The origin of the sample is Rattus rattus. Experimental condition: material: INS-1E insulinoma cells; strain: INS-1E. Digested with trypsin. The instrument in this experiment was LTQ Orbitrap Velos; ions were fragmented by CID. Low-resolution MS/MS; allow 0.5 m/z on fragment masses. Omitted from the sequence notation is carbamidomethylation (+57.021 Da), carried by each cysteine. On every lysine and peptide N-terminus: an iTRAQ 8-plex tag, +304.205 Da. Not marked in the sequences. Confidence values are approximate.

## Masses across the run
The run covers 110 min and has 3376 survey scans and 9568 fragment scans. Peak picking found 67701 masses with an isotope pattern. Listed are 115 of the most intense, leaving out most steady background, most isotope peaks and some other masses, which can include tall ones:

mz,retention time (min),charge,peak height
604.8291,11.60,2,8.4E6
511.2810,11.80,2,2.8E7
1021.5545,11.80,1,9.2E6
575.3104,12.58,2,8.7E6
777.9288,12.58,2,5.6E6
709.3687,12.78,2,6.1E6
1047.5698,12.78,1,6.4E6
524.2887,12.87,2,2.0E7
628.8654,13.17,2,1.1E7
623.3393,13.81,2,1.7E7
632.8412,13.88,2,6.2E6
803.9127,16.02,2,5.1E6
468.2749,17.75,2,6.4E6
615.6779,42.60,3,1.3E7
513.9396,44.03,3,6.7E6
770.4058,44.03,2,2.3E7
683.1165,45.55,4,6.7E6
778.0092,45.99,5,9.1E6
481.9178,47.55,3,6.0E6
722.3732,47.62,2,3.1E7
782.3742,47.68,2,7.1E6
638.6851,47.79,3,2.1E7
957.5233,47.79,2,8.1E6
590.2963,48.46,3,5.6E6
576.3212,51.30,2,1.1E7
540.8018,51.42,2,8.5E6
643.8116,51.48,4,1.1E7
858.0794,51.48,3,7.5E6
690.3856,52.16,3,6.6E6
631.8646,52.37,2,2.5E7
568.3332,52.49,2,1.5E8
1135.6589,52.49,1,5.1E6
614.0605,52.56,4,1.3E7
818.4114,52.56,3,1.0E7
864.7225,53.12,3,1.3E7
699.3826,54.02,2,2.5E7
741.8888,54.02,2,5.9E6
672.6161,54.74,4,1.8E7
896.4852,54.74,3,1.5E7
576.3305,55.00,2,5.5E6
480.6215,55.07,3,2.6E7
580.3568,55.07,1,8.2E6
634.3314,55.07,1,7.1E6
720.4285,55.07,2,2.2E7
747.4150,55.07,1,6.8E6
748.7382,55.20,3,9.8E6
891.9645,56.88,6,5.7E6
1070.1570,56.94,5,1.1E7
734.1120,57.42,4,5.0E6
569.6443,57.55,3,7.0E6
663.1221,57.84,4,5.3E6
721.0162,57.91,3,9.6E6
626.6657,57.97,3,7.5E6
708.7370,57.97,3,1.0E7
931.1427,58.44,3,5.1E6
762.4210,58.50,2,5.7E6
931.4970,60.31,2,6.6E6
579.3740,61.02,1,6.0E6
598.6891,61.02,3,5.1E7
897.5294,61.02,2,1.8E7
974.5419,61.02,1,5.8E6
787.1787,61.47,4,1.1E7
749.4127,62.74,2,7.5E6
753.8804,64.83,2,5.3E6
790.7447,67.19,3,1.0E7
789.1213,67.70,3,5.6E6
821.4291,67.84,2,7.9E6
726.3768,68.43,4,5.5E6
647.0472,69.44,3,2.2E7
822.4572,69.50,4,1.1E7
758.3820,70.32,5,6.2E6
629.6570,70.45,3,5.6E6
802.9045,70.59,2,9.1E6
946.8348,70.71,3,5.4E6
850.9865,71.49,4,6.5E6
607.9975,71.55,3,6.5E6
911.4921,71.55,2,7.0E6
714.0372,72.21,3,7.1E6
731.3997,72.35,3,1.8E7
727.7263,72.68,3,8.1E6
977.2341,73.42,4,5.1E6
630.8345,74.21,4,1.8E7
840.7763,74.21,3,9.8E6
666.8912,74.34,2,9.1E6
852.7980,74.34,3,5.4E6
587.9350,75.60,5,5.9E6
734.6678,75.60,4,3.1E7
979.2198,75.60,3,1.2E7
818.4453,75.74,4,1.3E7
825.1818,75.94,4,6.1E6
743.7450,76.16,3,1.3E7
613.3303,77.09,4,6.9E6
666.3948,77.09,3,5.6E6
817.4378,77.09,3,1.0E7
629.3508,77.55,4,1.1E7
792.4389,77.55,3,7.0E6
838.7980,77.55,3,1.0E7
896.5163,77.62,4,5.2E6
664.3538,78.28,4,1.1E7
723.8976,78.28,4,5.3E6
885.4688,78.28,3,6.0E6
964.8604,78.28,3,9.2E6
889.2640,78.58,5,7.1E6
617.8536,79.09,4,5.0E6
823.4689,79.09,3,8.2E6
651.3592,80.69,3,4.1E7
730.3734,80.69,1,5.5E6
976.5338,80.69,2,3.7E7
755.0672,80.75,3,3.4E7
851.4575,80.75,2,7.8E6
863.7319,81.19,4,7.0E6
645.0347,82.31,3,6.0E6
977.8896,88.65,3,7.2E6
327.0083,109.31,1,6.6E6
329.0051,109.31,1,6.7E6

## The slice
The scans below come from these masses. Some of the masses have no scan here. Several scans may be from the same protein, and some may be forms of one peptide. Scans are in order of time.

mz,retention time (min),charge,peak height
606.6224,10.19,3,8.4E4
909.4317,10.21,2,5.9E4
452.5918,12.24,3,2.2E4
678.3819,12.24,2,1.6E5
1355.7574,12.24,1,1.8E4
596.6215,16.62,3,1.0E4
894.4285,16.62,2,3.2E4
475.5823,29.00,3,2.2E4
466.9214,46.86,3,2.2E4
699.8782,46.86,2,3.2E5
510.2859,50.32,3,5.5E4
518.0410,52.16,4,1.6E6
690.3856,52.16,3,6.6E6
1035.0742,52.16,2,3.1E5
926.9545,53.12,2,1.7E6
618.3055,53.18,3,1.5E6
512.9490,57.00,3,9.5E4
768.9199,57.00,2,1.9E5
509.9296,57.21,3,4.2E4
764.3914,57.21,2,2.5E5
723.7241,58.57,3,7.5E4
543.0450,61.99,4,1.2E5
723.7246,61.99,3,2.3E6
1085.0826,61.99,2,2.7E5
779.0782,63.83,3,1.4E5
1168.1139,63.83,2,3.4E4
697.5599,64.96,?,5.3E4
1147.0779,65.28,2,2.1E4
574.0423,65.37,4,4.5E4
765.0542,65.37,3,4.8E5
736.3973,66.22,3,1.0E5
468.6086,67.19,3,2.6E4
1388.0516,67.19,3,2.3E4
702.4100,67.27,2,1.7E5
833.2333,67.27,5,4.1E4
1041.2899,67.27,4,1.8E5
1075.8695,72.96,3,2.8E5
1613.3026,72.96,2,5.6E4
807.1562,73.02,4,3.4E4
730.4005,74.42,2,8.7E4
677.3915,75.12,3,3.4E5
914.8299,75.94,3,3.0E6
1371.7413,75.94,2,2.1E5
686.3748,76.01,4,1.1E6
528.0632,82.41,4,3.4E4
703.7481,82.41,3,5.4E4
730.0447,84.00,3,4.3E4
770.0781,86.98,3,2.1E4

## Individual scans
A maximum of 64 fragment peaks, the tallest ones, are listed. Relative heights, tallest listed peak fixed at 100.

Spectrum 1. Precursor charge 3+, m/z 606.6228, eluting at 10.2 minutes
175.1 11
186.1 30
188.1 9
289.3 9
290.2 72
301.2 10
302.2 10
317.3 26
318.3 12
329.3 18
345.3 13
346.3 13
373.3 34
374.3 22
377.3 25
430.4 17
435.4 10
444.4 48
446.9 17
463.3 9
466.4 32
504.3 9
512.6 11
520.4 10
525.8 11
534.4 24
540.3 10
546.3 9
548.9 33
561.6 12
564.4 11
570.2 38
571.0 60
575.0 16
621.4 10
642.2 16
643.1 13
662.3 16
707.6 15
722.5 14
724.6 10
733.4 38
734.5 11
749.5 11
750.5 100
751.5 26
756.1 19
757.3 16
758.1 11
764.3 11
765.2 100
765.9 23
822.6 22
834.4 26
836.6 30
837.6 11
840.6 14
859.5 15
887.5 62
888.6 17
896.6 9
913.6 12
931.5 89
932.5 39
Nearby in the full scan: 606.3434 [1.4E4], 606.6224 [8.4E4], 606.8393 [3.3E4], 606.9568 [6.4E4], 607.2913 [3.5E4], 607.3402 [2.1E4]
Annotated peaks:
mz,ion
175.1,y1 +R
290.2,y2 +D
662.3,y5 +QED
733.4,y6 +A
834.4,y7 +T
931.5,y8 +P
466.4,y8(2+)
463.3,b2 +SA
564.4,b3 +T
621.4,b4 +G
750.5,b5 +E
887.5,b6 +H
444.4,b6(2+)
707.6,b11(2+)
765.2,b12(2+) +D
822.6,b13(2+) +D
546.3,b3-H2O
756.1,b12-H2O(2+)
435.4,a2
722.5,a5
859.5,a6
534.4,y4 or b8-H2O(2+)
734.5,y6 13C
751.5,b5 13C
888.6,b6 13C
932.5,y8 13C
Call: SATGEHPTAQEDDR
Reliability: 99%
From: Zinc finger protein 618 (Zfp618, A0ABK0LRP2, Rattus norvegicus)

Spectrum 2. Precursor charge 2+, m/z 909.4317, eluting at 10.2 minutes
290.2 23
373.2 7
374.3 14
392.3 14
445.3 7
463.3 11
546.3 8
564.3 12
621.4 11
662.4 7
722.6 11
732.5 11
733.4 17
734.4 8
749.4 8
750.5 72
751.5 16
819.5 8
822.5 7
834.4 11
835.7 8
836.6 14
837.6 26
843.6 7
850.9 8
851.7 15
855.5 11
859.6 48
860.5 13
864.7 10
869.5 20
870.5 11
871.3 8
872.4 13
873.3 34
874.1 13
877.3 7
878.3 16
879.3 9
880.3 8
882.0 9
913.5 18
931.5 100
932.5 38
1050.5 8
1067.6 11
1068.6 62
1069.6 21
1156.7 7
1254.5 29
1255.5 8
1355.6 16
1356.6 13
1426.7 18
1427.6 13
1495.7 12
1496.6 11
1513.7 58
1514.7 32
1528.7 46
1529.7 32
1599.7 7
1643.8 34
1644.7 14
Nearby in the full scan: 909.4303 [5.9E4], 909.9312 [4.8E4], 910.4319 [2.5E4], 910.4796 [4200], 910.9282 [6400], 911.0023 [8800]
The same neutral mass as scan 1, at another charge and at about the same time. The peaks in common include that scan's b4, b5, b13(2+), y2, y5, y6, y7 and y8.
Annotated peaks:
mz,ion
290.2,y2 +DR
662.4,y5 +QED
733.4,y6 +A
834.4,y7 +T
931.5,y8 +P
1068.6,y9 +H
1254.5,y11 +GE
1355.6,y12 +T
1426.7,y13 +A
392.3,b1 +S
463.3,b2 +A
564.3,b3 +T
621.4,b4 +G
750.5,b5 +E
1156.7,b9
1528.7,b12 +QED
1643.8,b13 +D
822.5,b13(2+)
913.5,y8-H2O
1050.5,y9-H2O
445.3,b2-H2O
546.3,b3-H2O
732.5,b5-H2O
869.5,b6-H2O
1067.6,b8-H2O
734.4,y6 13C
751.5,b5 13C
870.5,b6-H2O 13C
932.5,y8 13C
1069.6,y9 13C
1255.5,y11 13C
1356.6,y12 13C
1427.6,y13 13C
1529.7,b12 13C
1644.7,b13 13C
Call: SATGEHPTAQEDDR
Reliability: 99%
From: Zinc finger protein 618 (Zfp618, A0ABK0LRP2, Rattus norvegicus)

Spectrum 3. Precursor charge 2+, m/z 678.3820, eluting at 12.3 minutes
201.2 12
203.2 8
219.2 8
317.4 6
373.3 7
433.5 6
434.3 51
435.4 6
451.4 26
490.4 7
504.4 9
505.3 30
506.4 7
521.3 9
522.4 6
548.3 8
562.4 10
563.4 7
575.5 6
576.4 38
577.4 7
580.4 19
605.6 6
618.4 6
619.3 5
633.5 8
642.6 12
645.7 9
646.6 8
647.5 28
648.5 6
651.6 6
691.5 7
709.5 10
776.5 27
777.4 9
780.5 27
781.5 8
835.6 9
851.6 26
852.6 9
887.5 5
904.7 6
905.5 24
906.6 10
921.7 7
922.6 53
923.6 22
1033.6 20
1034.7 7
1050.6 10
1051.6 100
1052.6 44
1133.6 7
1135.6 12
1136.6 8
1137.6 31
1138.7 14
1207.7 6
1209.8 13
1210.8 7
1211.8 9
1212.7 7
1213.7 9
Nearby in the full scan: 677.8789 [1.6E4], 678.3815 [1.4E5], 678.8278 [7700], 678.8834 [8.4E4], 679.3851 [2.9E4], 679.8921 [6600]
Annotated peaks:
mz,ion
451.4,y1 +K
580.4,y2 +E
709.5,y3 +E
780.5,y4 +A
851.6,y5 +A
922.6,y6 +A
434.3,b1 +E
505.3,b2 +A
576.4,b3 +A
647.5,b4 +A
776.5,b5 +E
905.5,b6 +E
433.5,y1-H2O
562.4,y2-H2O
691.5,y3-H2O
904.7,y6-H2O
887.5,b6-H2O
548.3,a3
435.4,b1 13C
506.4,b2 13C
577.4,b3 13C
648.5,b4 13C
777.4,b5 13C
781.5,y4 13C
852.6,y5 13C
906.6,b6 13C
923.6,y6 13C
Call: EAAAEEK
Reliability: 99%
From: Mitotic arrest deficient 1 like 1 (Mad1l1, A0A8I6A596, Rattus norvegicus)

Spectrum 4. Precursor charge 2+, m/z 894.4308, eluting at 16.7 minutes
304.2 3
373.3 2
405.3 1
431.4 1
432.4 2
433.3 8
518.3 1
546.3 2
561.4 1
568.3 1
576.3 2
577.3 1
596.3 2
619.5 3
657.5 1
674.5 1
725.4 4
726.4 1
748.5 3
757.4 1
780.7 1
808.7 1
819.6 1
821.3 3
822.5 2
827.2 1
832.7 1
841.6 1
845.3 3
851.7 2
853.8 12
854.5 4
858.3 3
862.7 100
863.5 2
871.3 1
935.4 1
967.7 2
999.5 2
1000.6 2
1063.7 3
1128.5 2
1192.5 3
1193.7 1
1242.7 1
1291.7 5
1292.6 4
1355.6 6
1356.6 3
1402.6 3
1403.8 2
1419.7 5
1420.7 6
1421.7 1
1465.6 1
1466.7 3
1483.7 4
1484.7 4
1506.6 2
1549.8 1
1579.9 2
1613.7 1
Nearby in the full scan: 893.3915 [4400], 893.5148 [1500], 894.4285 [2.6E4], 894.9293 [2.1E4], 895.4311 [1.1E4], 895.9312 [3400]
Annotated peaks:
mz,ion
304.2,y2 +ER
1063.7,y8
1192.5,y9 +E
596.3,b2 +QY
725.4,b3 +E
1484.7,b9
1466.7,b9-H2O
433.3,b1 or y3
726.4,b3 13C
1193.7,y9 13C
Call: QYEQNM(ox)QLEER
Reliability: 99%
From: Mitotic arrest deficient 1 like 1 (Mad1l1, A0A8I6A596, Rattus norvegicus)

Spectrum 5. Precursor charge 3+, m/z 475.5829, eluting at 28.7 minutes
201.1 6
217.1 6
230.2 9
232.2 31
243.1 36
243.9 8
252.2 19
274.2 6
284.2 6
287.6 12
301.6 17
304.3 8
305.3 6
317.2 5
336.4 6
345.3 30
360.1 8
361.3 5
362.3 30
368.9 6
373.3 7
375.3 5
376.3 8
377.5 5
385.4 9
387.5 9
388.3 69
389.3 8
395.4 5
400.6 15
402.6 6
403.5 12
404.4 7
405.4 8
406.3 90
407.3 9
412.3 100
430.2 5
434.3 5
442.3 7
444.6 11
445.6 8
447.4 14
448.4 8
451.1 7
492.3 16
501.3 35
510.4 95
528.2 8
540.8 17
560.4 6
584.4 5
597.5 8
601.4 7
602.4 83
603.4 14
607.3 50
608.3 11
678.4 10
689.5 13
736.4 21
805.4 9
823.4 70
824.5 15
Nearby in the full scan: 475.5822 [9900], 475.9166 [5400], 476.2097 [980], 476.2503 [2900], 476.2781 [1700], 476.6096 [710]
Annotated peaks:
mz,ion
232.2,y2 +GR
345.3,y3 +L
492.3,y4 +M(ox)
607.3,y5 +D
304.3,y5(2+)
736.4,y6 +E
368.9,y6(2+)
823.4,y7 +S
412.3,y7(2+)
510.4,y9(2+) +PV
406.3,b1 +T
602.4,b3 +PV
689.5,b4 +S
540.8,b7(2+) +EDM(ox)
597.5,b8(2+) +L
805.4,y7-H2O
584.4,b3-H2O
407.3,b1 13C
603.4,b3 13C
608.3,y5 13C
824.5,y7 13C
Call: TPVSEDM(ox)LGR
Reliability: 99%
From: V-type proton ATPase subunit B, brain isoform (Atp6v1b2, P62815, Rattus norvegicus)

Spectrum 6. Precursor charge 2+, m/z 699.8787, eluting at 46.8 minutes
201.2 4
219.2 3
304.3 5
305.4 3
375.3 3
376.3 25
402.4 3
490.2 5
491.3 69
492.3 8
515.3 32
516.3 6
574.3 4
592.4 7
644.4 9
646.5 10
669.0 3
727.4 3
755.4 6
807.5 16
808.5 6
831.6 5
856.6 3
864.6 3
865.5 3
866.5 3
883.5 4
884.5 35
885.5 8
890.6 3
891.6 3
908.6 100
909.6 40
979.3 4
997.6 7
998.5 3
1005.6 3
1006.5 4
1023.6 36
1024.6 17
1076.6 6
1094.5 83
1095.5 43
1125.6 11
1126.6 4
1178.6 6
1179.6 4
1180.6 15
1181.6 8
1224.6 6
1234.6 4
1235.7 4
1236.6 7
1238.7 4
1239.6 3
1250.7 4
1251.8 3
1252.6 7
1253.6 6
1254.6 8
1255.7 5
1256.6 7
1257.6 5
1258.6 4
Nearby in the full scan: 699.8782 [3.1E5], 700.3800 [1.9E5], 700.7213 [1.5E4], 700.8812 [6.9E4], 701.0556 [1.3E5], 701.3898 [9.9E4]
Annotated peaks:
mz,ion
402.4,y3 +QVR
515.3,y4 +L
644.4,y5 +E
807.5,y6 +Y
908.6,y7 +T
1023.6,y8 +D
376.3,b1 +A
491.3,b2 +D
592.4,b3 +T
755.4,b4 +Y
884.5,b5 +E
997.6,b6 +L
1125.6,b7 +Q
1224.6,b8 +V
890.6,y7-H2O
891.6,y7-NH3
1005.6,y8-H2O
1006.5,y8-NH3
574.3,b3-H2O
727.4,a4
492.3,b2 13C
516.3,y4 13C
808.5,y6 13C
885.5,b5 13C
909.6,y7 13C
998.5,b6 13C
1024.6,y8 13C
1126.6,b7 13C
Call: ADTYELQVR
Reliability: 99%
From: Dolichyl-diphosphooligosaccharide--protein glycosyltransferase subunit MAGT1 (rCG_38031, A6IV36, Rattus norvegicus)

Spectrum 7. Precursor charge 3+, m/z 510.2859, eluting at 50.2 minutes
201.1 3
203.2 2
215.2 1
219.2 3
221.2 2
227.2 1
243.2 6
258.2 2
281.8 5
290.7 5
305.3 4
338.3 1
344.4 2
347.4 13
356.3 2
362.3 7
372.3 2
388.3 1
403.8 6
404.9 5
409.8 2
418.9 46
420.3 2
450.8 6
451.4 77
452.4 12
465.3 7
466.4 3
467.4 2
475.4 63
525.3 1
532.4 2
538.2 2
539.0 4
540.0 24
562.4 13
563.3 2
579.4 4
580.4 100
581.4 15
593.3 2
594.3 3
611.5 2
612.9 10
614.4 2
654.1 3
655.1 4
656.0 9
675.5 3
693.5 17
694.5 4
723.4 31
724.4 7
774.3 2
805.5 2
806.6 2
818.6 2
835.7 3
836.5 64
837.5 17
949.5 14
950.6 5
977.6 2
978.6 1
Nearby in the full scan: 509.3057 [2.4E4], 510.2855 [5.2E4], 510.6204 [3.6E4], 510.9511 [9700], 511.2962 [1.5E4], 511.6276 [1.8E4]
Annotated peaks:
mz,ion
451.4,y1 +K
580.4,y2 +E
693.5,y3 +L
347.4,y3(2+)
403.8,y4(2+) +L
465.3,b1 +C
594.3,b2 +E
723.4,b3 +E
836.5,b4 +L
418.9,b4(2+)
949.5,b5 +L
475.4,b5(2+)
540.0,b6(2+) +E
562.4,y2-H2O
675.5,y3-H2O
818.6,b4-H2O
452.4,y1 13C
563.3,y2-H2O 13C
581.4,y2 13C
694.5,y3 13C
724.4,b3 13C
837.5,b4 13C
950.6,b5 13C
Call: CEELLEK
Reliability: 90%
Alternatives: CEELIEK (prob. 10%)
From: Core histone macro-H2A.1 (Macroh2a1, Q02874, Rattus norvegicus) (or a close relative)

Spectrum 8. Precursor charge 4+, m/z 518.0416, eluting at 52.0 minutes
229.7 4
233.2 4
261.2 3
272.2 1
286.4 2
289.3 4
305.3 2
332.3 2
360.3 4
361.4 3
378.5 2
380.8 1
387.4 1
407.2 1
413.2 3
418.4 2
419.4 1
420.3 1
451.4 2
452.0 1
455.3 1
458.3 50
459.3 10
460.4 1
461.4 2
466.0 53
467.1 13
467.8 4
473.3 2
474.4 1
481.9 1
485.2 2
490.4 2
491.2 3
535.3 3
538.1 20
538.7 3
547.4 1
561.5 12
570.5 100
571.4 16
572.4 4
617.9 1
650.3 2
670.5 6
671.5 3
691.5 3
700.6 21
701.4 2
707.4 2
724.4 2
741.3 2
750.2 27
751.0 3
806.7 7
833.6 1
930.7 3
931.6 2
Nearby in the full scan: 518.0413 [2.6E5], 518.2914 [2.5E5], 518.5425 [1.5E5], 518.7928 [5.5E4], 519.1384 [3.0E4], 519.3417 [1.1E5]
Annotated peaks:
mz,ion
458.3,y4
229.7,y4(2+)
571.4,y5 +L
286.4,y5(2+)
670.5,y6 +V
930.7,y8 +PY
466.0,y8(2+)
535.3,b2 +DD
570.5,b5(2+) +N(deam)GK
700.6,b7(2+) +PY
750.2,b8(2+) +V
806.7,b9(2+) +L
561.5,b5-H2O(2+)
691.5,b7-H2O(2+)
459.3,y4 13C
572.4,y5 13C
671.5,y6 13C
931.6,y8 13C
Call: DDN(deam)GKPYVLPSVR
Reliability: 98%
From: Aspartate aminotransferase, mitochondrial (Got2, P00507, Rattus norvegicus)

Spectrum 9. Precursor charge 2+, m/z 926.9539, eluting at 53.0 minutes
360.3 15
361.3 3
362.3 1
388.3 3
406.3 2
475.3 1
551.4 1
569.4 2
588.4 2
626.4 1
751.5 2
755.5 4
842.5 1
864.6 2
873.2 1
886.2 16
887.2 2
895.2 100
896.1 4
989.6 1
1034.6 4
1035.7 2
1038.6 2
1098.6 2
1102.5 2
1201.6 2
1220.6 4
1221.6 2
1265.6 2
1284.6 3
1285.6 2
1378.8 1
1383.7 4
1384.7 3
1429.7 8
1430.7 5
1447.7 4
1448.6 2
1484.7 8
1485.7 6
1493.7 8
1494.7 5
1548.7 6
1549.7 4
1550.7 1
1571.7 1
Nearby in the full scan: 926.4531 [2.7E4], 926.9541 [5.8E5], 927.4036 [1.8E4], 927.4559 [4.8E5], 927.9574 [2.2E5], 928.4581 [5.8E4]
Annotated peaks:
mz,ion
360.3,y3 +GQR
475.3,y4 +D
588.4,y5 +L
751.5,y6 +Y
864.6,y7 +L
1098.6,y9 +SM(ox)
1284.6,y11 +GE
1447.7,y12 +Y
406.3,b1 +T
569.4,b2 +Y
626.4,b3 +G
755.5,b4 +E
842.5,b5 +S
989.6,b6 +M(ox)
1378.8,b9 +LYL
1493.7,b10 +D
1429.7,y12-H2O
551.4,b2-H2O
361.3,y3 13C
1285.6,y11 13C
1448.6,y12 13C
1494.7,b10 13C
Call: TYGESM(ox)LYLDGQR
Reliability: 99%
From: Acyl-CoA thioesterase 9 (Acot9, F7ETS0, Rattus norvegicus)

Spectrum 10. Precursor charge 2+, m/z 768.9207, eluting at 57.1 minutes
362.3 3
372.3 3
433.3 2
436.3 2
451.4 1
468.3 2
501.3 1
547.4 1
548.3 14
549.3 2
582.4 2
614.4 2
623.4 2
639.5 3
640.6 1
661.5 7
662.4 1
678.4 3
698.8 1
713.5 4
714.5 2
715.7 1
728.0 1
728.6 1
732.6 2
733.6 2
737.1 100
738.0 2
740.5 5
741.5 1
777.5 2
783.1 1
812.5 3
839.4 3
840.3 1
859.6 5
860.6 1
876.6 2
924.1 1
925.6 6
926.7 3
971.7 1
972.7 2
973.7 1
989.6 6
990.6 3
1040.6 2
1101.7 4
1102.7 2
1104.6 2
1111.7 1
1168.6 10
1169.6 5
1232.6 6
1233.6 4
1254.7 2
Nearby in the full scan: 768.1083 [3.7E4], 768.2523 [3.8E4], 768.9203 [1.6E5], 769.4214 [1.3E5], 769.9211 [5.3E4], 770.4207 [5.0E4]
Annotated peaks:
mz,ion
436.3,y4
678.4,y6 +IE
876.6,y8 +VV
989.6,y9 +L
362.3,b1 +G
433.3,b2 +A
661.5,b4 +DL
859.6,b6 +VV
972.7,b7 +I
1101.7,b8 +E
732.6,a5
548.3,b3 or y5-NH3
662.4,b4 13C
860.6,b6 13C
973.7,b7 13C
990.6,y9 13C
1102.7,b8 13C
Call: GADLVVIEGM(ox)GR
Reliability: 99%
From: 4'-phosphopantetheine phosphatase (Pank4, Q923S8, Rattus norvegicus)

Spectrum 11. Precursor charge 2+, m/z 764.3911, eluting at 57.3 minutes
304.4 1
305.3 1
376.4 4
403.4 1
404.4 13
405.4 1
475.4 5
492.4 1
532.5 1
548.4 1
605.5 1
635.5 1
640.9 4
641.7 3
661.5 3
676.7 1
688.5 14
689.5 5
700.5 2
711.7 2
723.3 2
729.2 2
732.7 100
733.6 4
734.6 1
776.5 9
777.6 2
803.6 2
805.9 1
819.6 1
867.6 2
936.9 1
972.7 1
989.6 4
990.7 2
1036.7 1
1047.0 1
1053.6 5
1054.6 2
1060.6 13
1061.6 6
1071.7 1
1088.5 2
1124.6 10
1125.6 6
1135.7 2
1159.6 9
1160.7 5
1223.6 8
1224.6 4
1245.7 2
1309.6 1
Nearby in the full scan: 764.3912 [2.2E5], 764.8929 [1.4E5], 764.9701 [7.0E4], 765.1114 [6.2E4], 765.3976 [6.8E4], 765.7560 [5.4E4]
Annotated peaks:
mz,ion
492.4,y3 +VW(diox)R
605.5,y4 +L
1053.6,y8
1124.6,y9 +A
404.4,b1 +V
475.4,b2 +A
661.5,b4 +GE
776.5,b5 +D
1135.7,b8 +M(ox)LV
376.4,a1
405.4,b1 13C
777.6,b5 13C
1054.6,y8 13C
1125.6,y9 13C
Call: VAGEDM(ox)LVW(diox)R
Reliability: 90%
From: LEM domain nuclear envelope protein 2 (Lemd2, A0ABK0LKT7, Rattus norvegicus)

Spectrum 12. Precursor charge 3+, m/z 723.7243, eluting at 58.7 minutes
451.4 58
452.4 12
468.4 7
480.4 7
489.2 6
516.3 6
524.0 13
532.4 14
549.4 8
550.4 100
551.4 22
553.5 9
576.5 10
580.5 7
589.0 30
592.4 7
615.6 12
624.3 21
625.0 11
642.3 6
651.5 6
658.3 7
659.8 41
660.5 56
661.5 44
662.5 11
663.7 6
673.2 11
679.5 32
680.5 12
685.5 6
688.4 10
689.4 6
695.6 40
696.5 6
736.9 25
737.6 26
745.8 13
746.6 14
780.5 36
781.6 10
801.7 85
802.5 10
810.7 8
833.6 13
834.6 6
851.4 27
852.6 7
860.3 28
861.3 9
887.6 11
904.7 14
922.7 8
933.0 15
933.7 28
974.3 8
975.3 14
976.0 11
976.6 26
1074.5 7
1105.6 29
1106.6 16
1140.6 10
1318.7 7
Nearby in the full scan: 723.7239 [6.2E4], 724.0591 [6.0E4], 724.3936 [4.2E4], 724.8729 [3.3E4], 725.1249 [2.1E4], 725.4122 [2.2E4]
Annotated peaks:
mz,ion
451.4,y1 +K
550.4,y2 +V
679.5,y3 +E
780.5,y4 +T
922.7,y6 +AA
642.3,y9(2+) +W(diox)AA
532.4,b2 +NL
887.6,b5 +EPE
1105.6,b6 +W(diox)
553.5,b6(2+)
589.0,b7(2+) +A
624.3,b8(2+) +A
1318.7,b9 +A
659.8,b9(2+)
695.6,b10(2+) +A
860.3,b13(2+) +TEV
833.6,y5-H2O
904.7,y6-H2O
976.6,y7-NH3
524.0,y8-H2O(2+)
615.6,b8-H2O(2+)
801.7,b12-H2O(2+)
810.7,b12(2+) or y12-H2O(2+)
452.4,y1 13C
551.4,y2 13C
680.5,y3 13C
781.6,y4 13C
1106.6,b6 13C
Call: NLEPEW(diox)AAAATEVK
Reliability: 90%
From: Protein disulfide-isomerase A6 (Pdia6, Q63081, Rattus norvegicus)

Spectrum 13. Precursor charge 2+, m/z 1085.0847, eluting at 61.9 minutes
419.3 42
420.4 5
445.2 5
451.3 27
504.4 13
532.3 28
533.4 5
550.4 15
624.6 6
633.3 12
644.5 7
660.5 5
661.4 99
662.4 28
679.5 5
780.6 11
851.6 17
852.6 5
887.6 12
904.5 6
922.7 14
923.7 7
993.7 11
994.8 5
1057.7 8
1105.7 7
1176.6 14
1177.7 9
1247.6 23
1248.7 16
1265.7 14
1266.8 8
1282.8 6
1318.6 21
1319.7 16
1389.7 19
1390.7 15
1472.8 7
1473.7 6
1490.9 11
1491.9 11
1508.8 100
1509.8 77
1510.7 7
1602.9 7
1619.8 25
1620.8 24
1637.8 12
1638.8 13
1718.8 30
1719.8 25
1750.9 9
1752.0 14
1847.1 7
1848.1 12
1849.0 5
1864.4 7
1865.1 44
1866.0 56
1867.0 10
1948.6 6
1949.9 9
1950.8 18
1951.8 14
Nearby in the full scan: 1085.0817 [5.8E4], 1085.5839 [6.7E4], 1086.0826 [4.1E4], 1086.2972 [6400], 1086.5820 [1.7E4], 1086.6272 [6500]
The same neutral mass as scan 12, at another charge, but 3 min later. The peaks in common include scan 12's b5, b6, b9, y1, y2, y3, y4 and y6.
Annotated peaks:
mz,ion
451.3,y1 +K
550.4,y2 +V
679.5,y3 +E
780.6,y4 +T
851.6,y5 +A
922.7,y6 +A
993.7,y7 +A
1282.8,y9 +W(diox)A
1508.8,y11 +PE
1637.8,y12 +E
1750.9,y13 +L
419.3,b1 +N
532.3,b2 +L
661.4,b3 +E
887.6,b5 +PE
1105.7,b6 +W(diox)
1176.6,b7 +A
1247.6,b8 +A
1318.6,b9 +A
1389.7,b10 +A
1619.8,b12 +TE
1718.8,b13 +V
904.5,y6-H2O
1265.7,y9-NH3
644.5,b3-NH3
1472.8,b11-H2O
1602.9,b12-NH3
504.4,a2
633.3,a3
1490.9,b11 or y11-H2O
420.4,b1 13C
852.6,y5 13C
923.7,y6 13C
994.8,y7 13C
1177.7,b7 13C
1248.7,b8 13C
1266.8,y9-NH3 13C
1319.7,b9 13C
1390.7,b10 13C
1509.8,y11 13C
1638.8,y12 13C
1719.8,b13 13C
Call: NLEPEW(diox)AAAATEVK
Reliability: 90%
From: Protein disulfide-isomerase A6 (Pdia6, Q63081, Rattus norvegicus)

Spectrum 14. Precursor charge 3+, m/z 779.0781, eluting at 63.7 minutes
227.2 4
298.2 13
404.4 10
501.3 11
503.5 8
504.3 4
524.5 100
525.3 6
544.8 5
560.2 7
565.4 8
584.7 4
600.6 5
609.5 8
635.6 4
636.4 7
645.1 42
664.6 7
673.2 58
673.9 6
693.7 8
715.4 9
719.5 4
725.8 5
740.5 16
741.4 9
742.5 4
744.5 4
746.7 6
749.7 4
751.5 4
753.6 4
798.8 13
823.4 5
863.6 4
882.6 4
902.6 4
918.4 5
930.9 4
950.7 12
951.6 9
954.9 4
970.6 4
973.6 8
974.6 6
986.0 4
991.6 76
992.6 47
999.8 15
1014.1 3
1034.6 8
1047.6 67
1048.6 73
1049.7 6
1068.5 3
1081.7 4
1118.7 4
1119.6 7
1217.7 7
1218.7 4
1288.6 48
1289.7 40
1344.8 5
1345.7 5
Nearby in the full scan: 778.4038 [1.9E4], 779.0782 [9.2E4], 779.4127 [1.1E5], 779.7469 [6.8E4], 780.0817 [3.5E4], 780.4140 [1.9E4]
Annotated peaks:
mz,ion
501.3,y3 +YYR
740.5,y6 +PAA
950.7,y8 +PL
1047.6,y9 +P
524.5,y9(2+)
1118.7,y10 +A
1344.8,y12 +PE
673.2,y12(2+)
404.4,b1 +V
503.5,b2 +V
719.5,b4 +DT
863.6,b6 +GS
991.6,b7 +Q
1217.7,b9 +PE
609.5,b9(2+)
1288.6,b10 +A
645.1,b10(2+)
693.7,b11(2+) +P
798.8,b13(2+) +PL
882.6,b15(2+) +PA
999.8,b17(2+) +AY
973.6,b7-H2O
741.4,y6 13C
951.6,y8 13C
992.6,b7 13C
1218.7,b9 13C
1289.7,b10 13C
1345.7,y12 13C
Call: VVDTGSQPEAPPLPAAYYR
Reliability: 99%
From: Bromodomain and PHD finger containing, 3 (Brpf3, A0A8I6AAK8, Rattus norvegicus)

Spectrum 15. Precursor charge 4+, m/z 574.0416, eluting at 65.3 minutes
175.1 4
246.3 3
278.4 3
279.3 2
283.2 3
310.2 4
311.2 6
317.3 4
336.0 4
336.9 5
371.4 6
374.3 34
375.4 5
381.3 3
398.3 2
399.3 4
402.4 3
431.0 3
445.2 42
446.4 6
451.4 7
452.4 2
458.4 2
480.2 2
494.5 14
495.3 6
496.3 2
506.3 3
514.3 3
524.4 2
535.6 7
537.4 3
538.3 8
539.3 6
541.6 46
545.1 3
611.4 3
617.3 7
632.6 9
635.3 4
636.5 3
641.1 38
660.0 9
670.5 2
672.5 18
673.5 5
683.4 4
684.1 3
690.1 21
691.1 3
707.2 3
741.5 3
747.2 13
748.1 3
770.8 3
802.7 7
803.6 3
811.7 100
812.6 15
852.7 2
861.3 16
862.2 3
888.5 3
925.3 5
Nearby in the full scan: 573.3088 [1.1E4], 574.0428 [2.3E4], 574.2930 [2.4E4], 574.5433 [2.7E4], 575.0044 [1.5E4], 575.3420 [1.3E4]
Annotated peaks:
mz,ion
175.1,y1 +R
246.3,y2 +A
317.3,y3 +A
374.3,y4 +G
445.2,y5 +A
672.5,y7 +VQ
458.4,y9(2+) +NE
670.5,b3 +HDI
741.5,b4 +A
888.5,b5 +F
494.5,b6(2+) +V
632.6,b8(2+) +EF
690.1,b9(2+) +D
747.2,b10(2+) +N
811.7,b11(2+) +E
861.3,b12(2+) +V
375.4,y4 13C
446.4,y5 13C
673.5,y7 13C
Call: HDIAFVEFDNEVQAGAAR
Reliability: 99%
From: U1 small nuclear ribonucleoprotein A (Snrpa, A0A9K3Y6T2, Rattus norvegicus)

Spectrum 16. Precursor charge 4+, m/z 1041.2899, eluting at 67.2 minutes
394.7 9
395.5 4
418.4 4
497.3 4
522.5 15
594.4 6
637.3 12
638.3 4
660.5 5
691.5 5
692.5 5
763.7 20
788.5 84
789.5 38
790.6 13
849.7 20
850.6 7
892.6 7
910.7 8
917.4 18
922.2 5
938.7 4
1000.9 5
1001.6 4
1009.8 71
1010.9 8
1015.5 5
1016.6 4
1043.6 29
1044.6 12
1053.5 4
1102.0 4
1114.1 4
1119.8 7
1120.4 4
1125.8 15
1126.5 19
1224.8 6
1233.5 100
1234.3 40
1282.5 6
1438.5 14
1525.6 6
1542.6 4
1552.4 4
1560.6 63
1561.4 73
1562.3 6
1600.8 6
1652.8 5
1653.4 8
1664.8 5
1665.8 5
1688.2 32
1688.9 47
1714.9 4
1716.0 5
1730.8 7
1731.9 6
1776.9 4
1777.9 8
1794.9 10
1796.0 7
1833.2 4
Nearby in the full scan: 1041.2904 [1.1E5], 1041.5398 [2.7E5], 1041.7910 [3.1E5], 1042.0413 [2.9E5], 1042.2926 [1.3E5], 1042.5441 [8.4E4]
Annotated peaks:
mz,ion
497.3,y4
594.4,y5 +P
691.5,y6 +P
788.5,y7 +P
394.7,y7(2+)
1043.6,y10 +PSA
522.5,y10(2+)
1600.8,y16
849.7,y17(2+) +P
418.4,b1 +L
660.5,b3 +LE
1015.5,b6 +PEE
763.7,b11(2+)
1833.2,b14 +PPL
917.4,b14(2+)
1233.5,b19(2+)
1560.6,b26(2+)
1688.2,b29(2+) +PSA
789.5,y7 13C
1016.6,b6 13C
1044.6,y10 13C
Call: LLEPEEPGLSRPPLPQDYEPPSQSSAPSAPPPPPQR
Reliability: 90%
From: Afadin (Afdn, O35889, Rattus norvegicus)

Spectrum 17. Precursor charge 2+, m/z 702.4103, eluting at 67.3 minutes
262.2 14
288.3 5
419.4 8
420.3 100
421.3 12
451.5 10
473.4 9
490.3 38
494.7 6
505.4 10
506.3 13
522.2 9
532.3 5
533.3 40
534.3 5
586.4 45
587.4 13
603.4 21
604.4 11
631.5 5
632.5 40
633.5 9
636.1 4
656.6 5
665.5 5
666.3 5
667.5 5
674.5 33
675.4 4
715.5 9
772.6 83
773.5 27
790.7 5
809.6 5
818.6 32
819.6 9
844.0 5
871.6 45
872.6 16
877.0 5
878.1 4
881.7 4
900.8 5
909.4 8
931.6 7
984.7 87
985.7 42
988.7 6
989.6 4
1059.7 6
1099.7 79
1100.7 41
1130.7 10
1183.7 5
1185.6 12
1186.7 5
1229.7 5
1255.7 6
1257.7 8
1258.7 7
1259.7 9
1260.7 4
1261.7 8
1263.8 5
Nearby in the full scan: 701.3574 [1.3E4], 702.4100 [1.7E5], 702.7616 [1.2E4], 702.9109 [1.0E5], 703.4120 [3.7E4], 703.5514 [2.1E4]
Annotated peaks:
mz,ion
473.4,y5
586.4,y6 +L
715.5,y7 +E
772.6,y8 +G
871.6,y9 +V
984.7,y10 +L
420.3,b1 +D
533.3,b2 +L
632.5,b3 +V
818.6,b5 +GE
931.6,b6 +L
988.7,b7 +G
1059.7,b8 +A
1130.7,b9 +A
1229.7,b10 +V
505.4,a2
421.3,b1 13C
534.3,b2 13C
587.4,y6 13C
633.5,b3 13C
773.5,y8 13C
819.6,b5 13C
872.6,y9 13C
985.7,y10 13C
989.6,b7 13C
Call: DLVGELGAAVR
Reliability: 99%
From: Tissue alpha-L-fucosidase (Fuca1, P17164, Rattus norvegicus)

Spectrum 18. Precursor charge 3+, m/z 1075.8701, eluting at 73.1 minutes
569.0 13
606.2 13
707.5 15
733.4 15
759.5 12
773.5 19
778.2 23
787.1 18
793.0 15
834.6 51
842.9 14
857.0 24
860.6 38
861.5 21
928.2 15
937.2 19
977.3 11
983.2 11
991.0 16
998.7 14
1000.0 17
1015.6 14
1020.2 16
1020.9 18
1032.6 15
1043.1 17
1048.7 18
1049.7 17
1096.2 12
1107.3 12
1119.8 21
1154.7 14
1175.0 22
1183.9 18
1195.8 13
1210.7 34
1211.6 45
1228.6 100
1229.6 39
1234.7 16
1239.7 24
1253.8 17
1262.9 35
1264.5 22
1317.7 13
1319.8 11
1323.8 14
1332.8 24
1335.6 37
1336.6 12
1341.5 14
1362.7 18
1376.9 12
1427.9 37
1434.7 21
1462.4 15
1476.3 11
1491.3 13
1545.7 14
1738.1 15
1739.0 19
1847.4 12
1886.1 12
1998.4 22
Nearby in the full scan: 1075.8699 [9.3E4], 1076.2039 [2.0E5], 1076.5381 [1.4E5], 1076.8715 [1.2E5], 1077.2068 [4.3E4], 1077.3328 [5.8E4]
Annotated peaks:
mz,ion
773.5,y7
860.6,y8 +S
1228.6,y12
733.4,b4
834.6,b5 +T
1032.6,b7 +PT
1119.8,b8 +S
1234.7,b9 +D
1335.6,b10 +T
1738.1,b14
1183.9,b20(2+)
1262.9,b22(2+) +SA
1319.8,b23(2+) +N
1376.9,b24(2+) +N
1210.7,y12-H2O
1323.8,y13-H2O
937.2,y18-H2O(2+)
1015.6,b7-NH3
1317.7,b10-H2O
1175.0,b20-H2O(2+)
1253.8,b22-H2O(2+)
861.5,y8 13C
1229.6,y12 13C
1336.6,b10 13C
1739.0,b14 13C
Call: NQGETPTSDTPGTFFLPASLSANNTPTR
Reliability: 90%
From: Cell division cycle 23 (Cdc23, A0A8I6AB31, Rattus norvegicus)

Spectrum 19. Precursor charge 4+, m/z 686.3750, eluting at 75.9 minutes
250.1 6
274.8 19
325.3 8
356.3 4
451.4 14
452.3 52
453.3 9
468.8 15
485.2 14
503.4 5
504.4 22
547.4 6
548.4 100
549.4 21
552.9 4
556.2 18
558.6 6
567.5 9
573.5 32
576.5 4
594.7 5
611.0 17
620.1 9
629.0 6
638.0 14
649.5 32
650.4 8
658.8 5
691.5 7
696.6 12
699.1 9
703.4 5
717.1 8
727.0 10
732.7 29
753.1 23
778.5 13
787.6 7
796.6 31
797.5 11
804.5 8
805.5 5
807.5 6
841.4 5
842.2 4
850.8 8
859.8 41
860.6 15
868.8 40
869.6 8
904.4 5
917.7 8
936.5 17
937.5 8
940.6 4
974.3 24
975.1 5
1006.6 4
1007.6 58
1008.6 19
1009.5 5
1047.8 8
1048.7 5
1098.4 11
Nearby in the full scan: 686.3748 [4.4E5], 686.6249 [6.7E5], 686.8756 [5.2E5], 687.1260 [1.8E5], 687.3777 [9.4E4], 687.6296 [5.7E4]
Annotated peaks:
mz,ion
451.4,y1 +K
548.4,y2 +P
274.8,y2(2+)
649.5,y3 +T
325.3,y3(2+)
576.5,y7(2+)
620.1,y8(2+) +S
868.8,y13(2+)
452.3,b1 +F
807.5,b4 +PEE
936.5,b5 +E
468.8,b5(2+)
1007.6,b6 +A
504.4,b6(2+)
696.6,b10(2+)
753.1,b11(2+) +L
917.7,b14(2+) +SQN
974.3,b15(2+) +L
1047.8,b16(2+) +F
1098.4,b17(2+) +T
778.5,y4-H2O
1006.6,y6-NH3
717.1,y10-H2O(2+)
638.0,b9-H2O(2+)
787.6,b12-H2O(2+)
796.6,y4 or b12(2+)
453.3,b1 13C
937.5,b5 13C
1008.6,b6 13C
Call: FPEEEAPSTVLSQNLFTPK
Reliability: 99%
From: Dolichyl-diphosphooligosaccharide--protein glycosyltransferase subunit 2 (Rpn2, P25235, Rattus norvegicus)

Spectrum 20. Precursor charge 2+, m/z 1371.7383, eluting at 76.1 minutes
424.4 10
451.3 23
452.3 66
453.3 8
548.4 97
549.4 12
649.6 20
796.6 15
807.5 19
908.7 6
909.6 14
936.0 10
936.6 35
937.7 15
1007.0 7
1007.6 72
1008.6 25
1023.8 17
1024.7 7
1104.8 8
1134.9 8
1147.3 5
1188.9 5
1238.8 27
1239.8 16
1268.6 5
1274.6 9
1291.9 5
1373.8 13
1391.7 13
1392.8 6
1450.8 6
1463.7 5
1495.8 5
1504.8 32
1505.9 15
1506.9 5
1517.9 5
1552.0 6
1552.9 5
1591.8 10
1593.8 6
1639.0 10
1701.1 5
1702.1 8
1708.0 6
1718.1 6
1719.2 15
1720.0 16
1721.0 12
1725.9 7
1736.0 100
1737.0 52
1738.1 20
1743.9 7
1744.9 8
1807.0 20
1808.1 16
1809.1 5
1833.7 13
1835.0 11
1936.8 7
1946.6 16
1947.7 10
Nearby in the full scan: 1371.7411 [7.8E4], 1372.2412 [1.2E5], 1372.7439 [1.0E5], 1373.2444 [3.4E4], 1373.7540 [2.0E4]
The same neutral mass as scan 19, at another charge and at about the same time. Shared peaks include that scan's b1, b4, b5, b6, y1, y2 and y3.
Annotated peaks:
mz,ion
451.3,y1 +K
548.4,y2 +P
649.6,y3 +T
796.6,y4 +F
909.6,y5 +L
1023.8,y6 +N
1238.8,y8 +SQ
1450.8,y10 +VL
1552.0,y11 +T
1639.0,y12 +S
1736.0,y13 +P
1807.0,y14 +A
452.3,b1 +F
807.5,b4 +PEE
936.6,b5 +E
1007.6,b6 +A
1104.8,b7 +P
1391.7,b10 +STV
1504.8,b11 +L
1591.8,b12 +S
1718.1,y13-H2O
1274.6,b9-H2O
1373.8,b10-H2O
1702.1,b13-H2O
424.4,a1
908.7,a5
453.3,b1 13C
937.7,b5 13C
1008.6,b6 13C
1024.7,y6 13C
1239.8,y8 13C
1392.8,b10 13C
1505.9,b11 13C
1552.9,y11 13C
1737.0,y13 13C
1808.1,y14 13C
Call: FPEEEAPSTVLSQNLFTPK
Reliability: 99%
From: Dolichyl-diphosphooligosaccharide--protein glycosyltransferase subunit 2 (Rpn2, P25235, Rattus norvegicus)

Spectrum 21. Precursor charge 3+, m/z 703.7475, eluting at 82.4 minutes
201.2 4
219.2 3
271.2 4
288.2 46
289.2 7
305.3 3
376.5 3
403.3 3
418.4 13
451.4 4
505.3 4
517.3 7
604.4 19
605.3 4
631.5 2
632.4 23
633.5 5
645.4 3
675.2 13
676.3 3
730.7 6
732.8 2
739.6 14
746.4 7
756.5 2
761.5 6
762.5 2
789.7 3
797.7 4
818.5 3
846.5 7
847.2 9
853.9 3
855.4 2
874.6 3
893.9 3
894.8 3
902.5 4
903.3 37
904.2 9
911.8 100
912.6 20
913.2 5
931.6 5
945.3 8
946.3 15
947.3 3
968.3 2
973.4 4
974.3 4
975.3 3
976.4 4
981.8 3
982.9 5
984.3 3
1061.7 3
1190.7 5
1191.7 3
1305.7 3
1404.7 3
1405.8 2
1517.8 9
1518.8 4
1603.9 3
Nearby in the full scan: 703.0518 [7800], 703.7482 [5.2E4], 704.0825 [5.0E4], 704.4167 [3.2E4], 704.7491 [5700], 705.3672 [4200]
Annotated peaks:
mz,ion
288.2,y2 +LR
403.3,y3 +D
645.4,y5 +LE
746.4,y6 +T
675.2,y9(2+) +GIK
739.6,y10(2+) +E
846.5,y12(2+) +VD
418.4,b1 +L
517.3,b2 +V
632.4,b3 +D
761.5,b4 +E
818.5,b5 +G
931.6,b6 +I
789.7,b9(2+) +KTL
911.8,b11(2+) +ED
968.3,b12(2+) +L
271.2,y2-NH3
604.4,a3
633.5,b3 13C
762.5,b4 13C
Call: LVDEGIKTLEDLR
Reliability: 99%
From: DNA polymerase beta (Polb, P06766, Rattus norvegicus)

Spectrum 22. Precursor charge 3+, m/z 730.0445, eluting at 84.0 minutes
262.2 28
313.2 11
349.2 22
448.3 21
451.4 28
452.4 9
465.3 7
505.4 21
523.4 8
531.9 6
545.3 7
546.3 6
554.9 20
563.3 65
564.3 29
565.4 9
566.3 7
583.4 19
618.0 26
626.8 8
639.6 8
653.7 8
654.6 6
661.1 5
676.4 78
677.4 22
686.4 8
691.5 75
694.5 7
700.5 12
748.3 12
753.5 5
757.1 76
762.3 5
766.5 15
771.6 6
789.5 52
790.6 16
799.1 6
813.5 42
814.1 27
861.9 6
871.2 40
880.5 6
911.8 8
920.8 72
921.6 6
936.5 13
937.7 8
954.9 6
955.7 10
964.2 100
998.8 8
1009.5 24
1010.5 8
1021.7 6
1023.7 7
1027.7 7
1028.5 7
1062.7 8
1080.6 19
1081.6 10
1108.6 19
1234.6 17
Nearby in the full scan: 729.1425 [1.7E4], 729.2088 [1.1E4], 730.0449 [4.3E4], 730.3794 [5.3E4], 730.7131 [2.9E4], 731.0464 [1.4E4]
Annotated peaks:
mz,ion
262.2,y2 +SR
349.2,y3 +S
448.3,y4 +V
563.3,y5 +D
676.4,y6 +I
789.5,y7 +L
936.5,y8 +F
1023.7,y9 +S
1080.6,y10 +G
465.3,b1 +C
766.5,b4 +TSL
880.5,b5 +N
1009.5,b6 +E
505.4,b6(2+)
1108.6,b7 +V
554.9,b7(2+)
583.4,b8(2+) +G
626.8,b9(2+) +S
700.5,b10(2+) +F
757.1,b11(2+) +L
813.5,b12(2+) +I
871.2,b13(2+) +D
920.8,b14(2+) +V
964.2,b15(2+) +S
545.3,y5-H2O
531.9,y10-H2O(2+)
618.0,b9-H2O(2+)
691.5,b10-H2O(2+)
998.8,b16-H2O(2+)
564.3,y5 13C
677.4,y6 13C
790.6,y7 13C
937.7,y8 13C
1010.5,b6 13C
1081.6,y10 13C
Call: CTSLNEVGSFLIDVSSR
Reliability: 99%
From: Nesprin-2 (Syne2, A0A8I5ZNW6, Rattus norvegicus)

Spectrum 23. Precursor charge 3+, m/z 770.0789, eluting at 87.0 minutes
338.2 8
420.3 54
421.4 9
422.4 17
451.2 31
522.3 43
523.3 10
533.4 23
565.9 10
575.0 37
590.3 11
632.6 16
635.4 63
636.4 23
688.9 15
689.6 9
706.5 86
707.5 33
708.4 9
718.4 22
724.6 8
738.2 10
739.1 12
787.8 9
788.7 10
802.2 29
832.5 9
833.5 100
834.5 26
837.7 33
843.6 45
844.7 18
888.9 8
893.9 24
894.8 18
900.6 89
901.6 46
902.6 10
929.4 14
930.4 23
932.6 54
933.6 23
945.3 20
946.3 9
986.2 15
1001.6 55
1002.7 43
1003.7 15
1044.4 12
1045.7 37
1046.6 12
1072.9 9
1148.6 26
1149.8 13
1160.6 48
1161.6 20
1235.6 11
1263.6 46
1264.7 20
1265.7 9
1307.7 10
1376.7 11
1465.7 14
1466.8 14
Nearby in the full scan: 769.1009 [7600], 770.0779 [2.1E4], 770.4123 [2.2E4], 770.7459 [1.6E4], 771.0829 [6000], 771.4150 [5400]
Annotated peaks:
mz,ion
338.2,y2 +YR
451.2,y3 +L
522.3,y4 +A
635.4,y5 +L
706.5,y6 +A
843.6,y7 +H
900.6,y8 +G
1001.6,y9 +T
1148.6,y10 +F
575.0,y10(2+)
1263.6,y11 +D
632.6,y11(2+)
1376.7,y12 +I
688.9,y12(2+)
888.9,y16(2+)
945.3,y17(2+) +L
420.3,b1 +D
533.4,b2 +L
590.3,b3 +G
718.4,b4 +Q
833.5,b5 +D
932.6,b6 +V
1045.7,b7 +I
1160.6,b8 +D
1307.7,b9 +F
1465.7,b11 +TG
802.2,b12(2+) +H
837.7,b13(2+) +A
893.9,b14(2+) +L
929.4,b15(2+) +A
986.2,b16(2+) +L
565.9,y10-H2O(2+)
724.6,b11-H2O(2+)
422.4,y7(2+) or y11(3+)
421.4,b1 13C
523.3,y4 13C
636.4,y5 13C
707.5,y6 13C
834.5,b5 13C
844.7,y7 13C
901.6,y8 13C
933.6,b6 13C
1002.7,y9 13C
1046.6,b7 13C
1149.8,y10 13C
1161.6,b8 13C
1264.7,y11 13C
1466.8,b11 13C
Call: DLGQDVIDFTGHALALYR
Reliability: 99%
From: Rab GDP dissociation inhibitor alpha (Gdi1, P50398, Rattus norvegicus)

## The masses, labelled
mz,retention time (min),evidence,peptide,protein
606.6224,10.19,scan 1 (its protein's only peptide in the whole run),SATGEHPTAQEDDR,Zfp618 (rests on one peptide)
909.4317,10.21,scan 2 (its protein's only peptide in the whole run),SATGEHPTAQEDDR,Zfp618 (rests on one peptide)
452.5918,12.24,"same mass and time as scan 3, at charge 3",EAAAEEK,Mad1l1
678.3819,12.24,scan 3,EAAAEEK,Mad1l1
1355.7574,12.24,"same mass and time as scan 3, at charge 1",EAAAEEK,Mad1l1
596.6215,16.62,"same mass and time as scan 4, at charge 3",QYEQNM(ox)QLEER,Mad1l1
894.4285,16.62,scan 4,QYEQNM(ox)QLEER,Mad1l1
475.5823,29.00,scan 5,TPVSEDM(ox)LGR,Atp6v1b2
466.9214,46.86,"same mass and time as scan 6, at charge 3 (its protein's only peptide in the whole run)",ADTYELQVR,Dolichyl-diphosphooligosaccharide--protein glycosyltransferase subunit MAGT1 (A6IV36) (rests on one peptide)
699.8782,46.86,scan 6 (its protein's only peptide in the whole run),ADTYELQVR,Dolichyl-diphosphooligosaccharide--protein glycosyltransferase subunit MAGT1 (A6IV36) (rests on one peptide)
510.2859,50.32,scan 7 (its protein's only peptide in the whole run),CEELLEK,Macroh2a1 (or a close relative) (rests on one peptide)
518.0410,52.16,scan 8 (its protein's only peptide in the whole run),DDN(deam)GKPYVLPSVR,Got2 (rests on one peptide)
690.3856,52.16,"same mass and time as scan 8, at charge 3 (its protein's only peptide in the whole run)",DDN(deam)GKPYVLPSVR,Got2 (rests on one peptide)
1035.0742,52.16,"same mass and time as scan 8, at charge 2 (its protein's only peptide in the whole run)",DDN(deam)GKPYVLPSVR,Got2 (rests on one peptide)
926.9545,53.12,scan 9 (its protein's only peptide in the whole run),TYGESM(ox)LYLDGQR,Acot9 (rests on one peptide)
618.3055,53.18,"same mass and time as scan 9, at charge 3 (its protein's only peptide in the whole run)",TYGESM(ox)LYLDGQR,Acot9 (rests on one peptide)
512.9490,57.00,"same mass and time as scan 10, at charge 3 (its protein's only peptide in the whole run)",GADLVVIEGM(ox)GR,Pank4 (rests on one peptide)
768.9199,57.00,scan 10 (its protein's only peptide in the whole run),GADLVVIEGM(ox)GR,Pank4 (rests on one peptide)
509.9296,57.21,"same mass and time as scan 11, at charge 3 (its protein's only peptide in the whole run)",VAGEDM(ox)LVW(diox)R,Lemd2 (rests on one peptide)
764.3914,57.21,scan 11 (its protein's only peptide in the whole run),VAGEDM(ox)LVW(diox)R,Lemd2 (rests on one peptide)
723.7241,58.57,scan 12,NLEPEW(diox)AAAATEVK,Pdia6
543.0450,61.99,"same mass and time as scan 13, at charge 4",NLEPEW(diox)AAAATEVK,Pdia6
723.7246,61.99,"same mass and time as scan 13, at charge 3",NLEPEW(diox)AAAATEVK,Pdia6
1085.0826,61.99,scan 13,NLEPEW(diox)AAAATEVK,Pdia6
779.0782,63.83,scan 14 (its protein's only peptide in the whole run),VVDTGSQPEAPPLPAAYYR,Brpf3 (rests on one peptide)
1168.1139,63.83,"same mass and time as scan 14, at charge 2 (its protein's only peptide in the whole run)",VVDTGSQPEAPPLPAAYYR,Brpf3 (rests on one peptide)
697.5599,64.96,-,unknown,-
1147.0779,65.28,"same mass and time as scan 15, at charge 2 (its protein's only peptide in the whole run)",HDIAFVEFDNEVQAGAAR,Snrpa (rests on one peptide)
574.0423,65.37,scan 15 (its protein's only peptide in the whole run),HDIAFVEFDNEVQAGAAR,Snrpa (rests on one peptide)
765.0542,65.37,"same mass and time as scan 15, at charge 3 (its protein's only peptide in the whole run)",HDIAFVEFDNEVQAGAAR,Snrpa (rests on one peptide)
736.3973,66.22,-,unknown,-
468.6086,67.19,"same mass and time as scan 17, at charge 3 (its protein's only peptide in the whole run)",DLVGELGAAVR,Fuca1 (rests on one peptide)
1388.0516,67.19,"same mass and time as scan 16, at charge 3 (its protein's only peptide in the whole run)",LLEPEEPGLSRPPLPQDYEPPSQSSAPSAPPPPPQR,Afdn (rests on one peptide)
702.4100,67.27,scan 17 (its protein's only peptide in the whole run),DLVGELGAAVR,Fuca1 (rests on one peptide)
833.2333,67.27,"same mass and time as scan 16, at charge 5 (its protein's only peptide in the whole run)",LLEPEEPGLSRPPLPQDYEPPSQSSAPSAPPPPPQR,Afdn (rests on one peptide)
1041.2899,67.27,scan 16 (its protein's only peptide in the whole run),LLEPEEPGLSRPPLPQDYEPPSQSSAPSAPPPPPQR,Afdn (rests on one peptide)
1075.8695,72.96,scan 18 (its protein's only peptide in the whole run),NQGETPTSDTPGTFFLPASLSANNTPTR,Cdc23 (rests on one peptide)
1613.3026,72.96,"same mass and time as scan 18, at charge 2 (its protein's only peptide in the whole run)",NQGETPTSDTPGTFFLPASLSANNTPTR,Cdc23 (rests on one peptide)
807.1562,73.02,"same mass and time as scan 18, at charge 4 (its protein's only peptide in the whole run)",NQGETPTSDTPGTFFLPASLSANNTPTR,Cdc23 (rests on one peptide)
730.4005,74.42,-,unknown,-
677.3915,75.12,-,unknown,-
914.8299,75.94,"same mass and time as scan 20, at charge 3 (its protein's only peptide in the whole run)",FPEEEAPSTVLSQNLFTPK,Rpn2 (rests on one peptide)
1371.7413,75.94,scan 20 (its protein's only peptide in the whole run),FPEEEAPSTVLSQNLFTPK,Rpn2 (rests on one peptide)
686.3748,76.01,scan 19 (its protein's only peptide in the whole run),FPEEEAPSTVLSQNLFTPK,Rpn2 (rests on one peptide)
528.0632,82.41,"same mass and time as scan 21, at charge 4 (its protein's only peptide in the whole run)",LVDEGIKTLEDLR,Polb (rests on one peptide)
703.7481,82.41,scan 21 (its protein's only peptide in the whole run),LVDEGIKTLEDLR,Polb (rests on one peptide)
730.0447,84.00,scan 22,CTSLNEVGSFLIDVSSR,Syne2
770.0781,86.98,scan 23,DLGQDVIDFTGHALALYR,Gdi1

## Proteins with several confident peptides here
- Scans 3 and 4: 2 peptides of Mitotic arrest deficient 1 like 1 (Mad1l1, A0A8I6A596, Rattus norvegicus). These scans cover residues 93-103 and 166-172 of its 766 residues.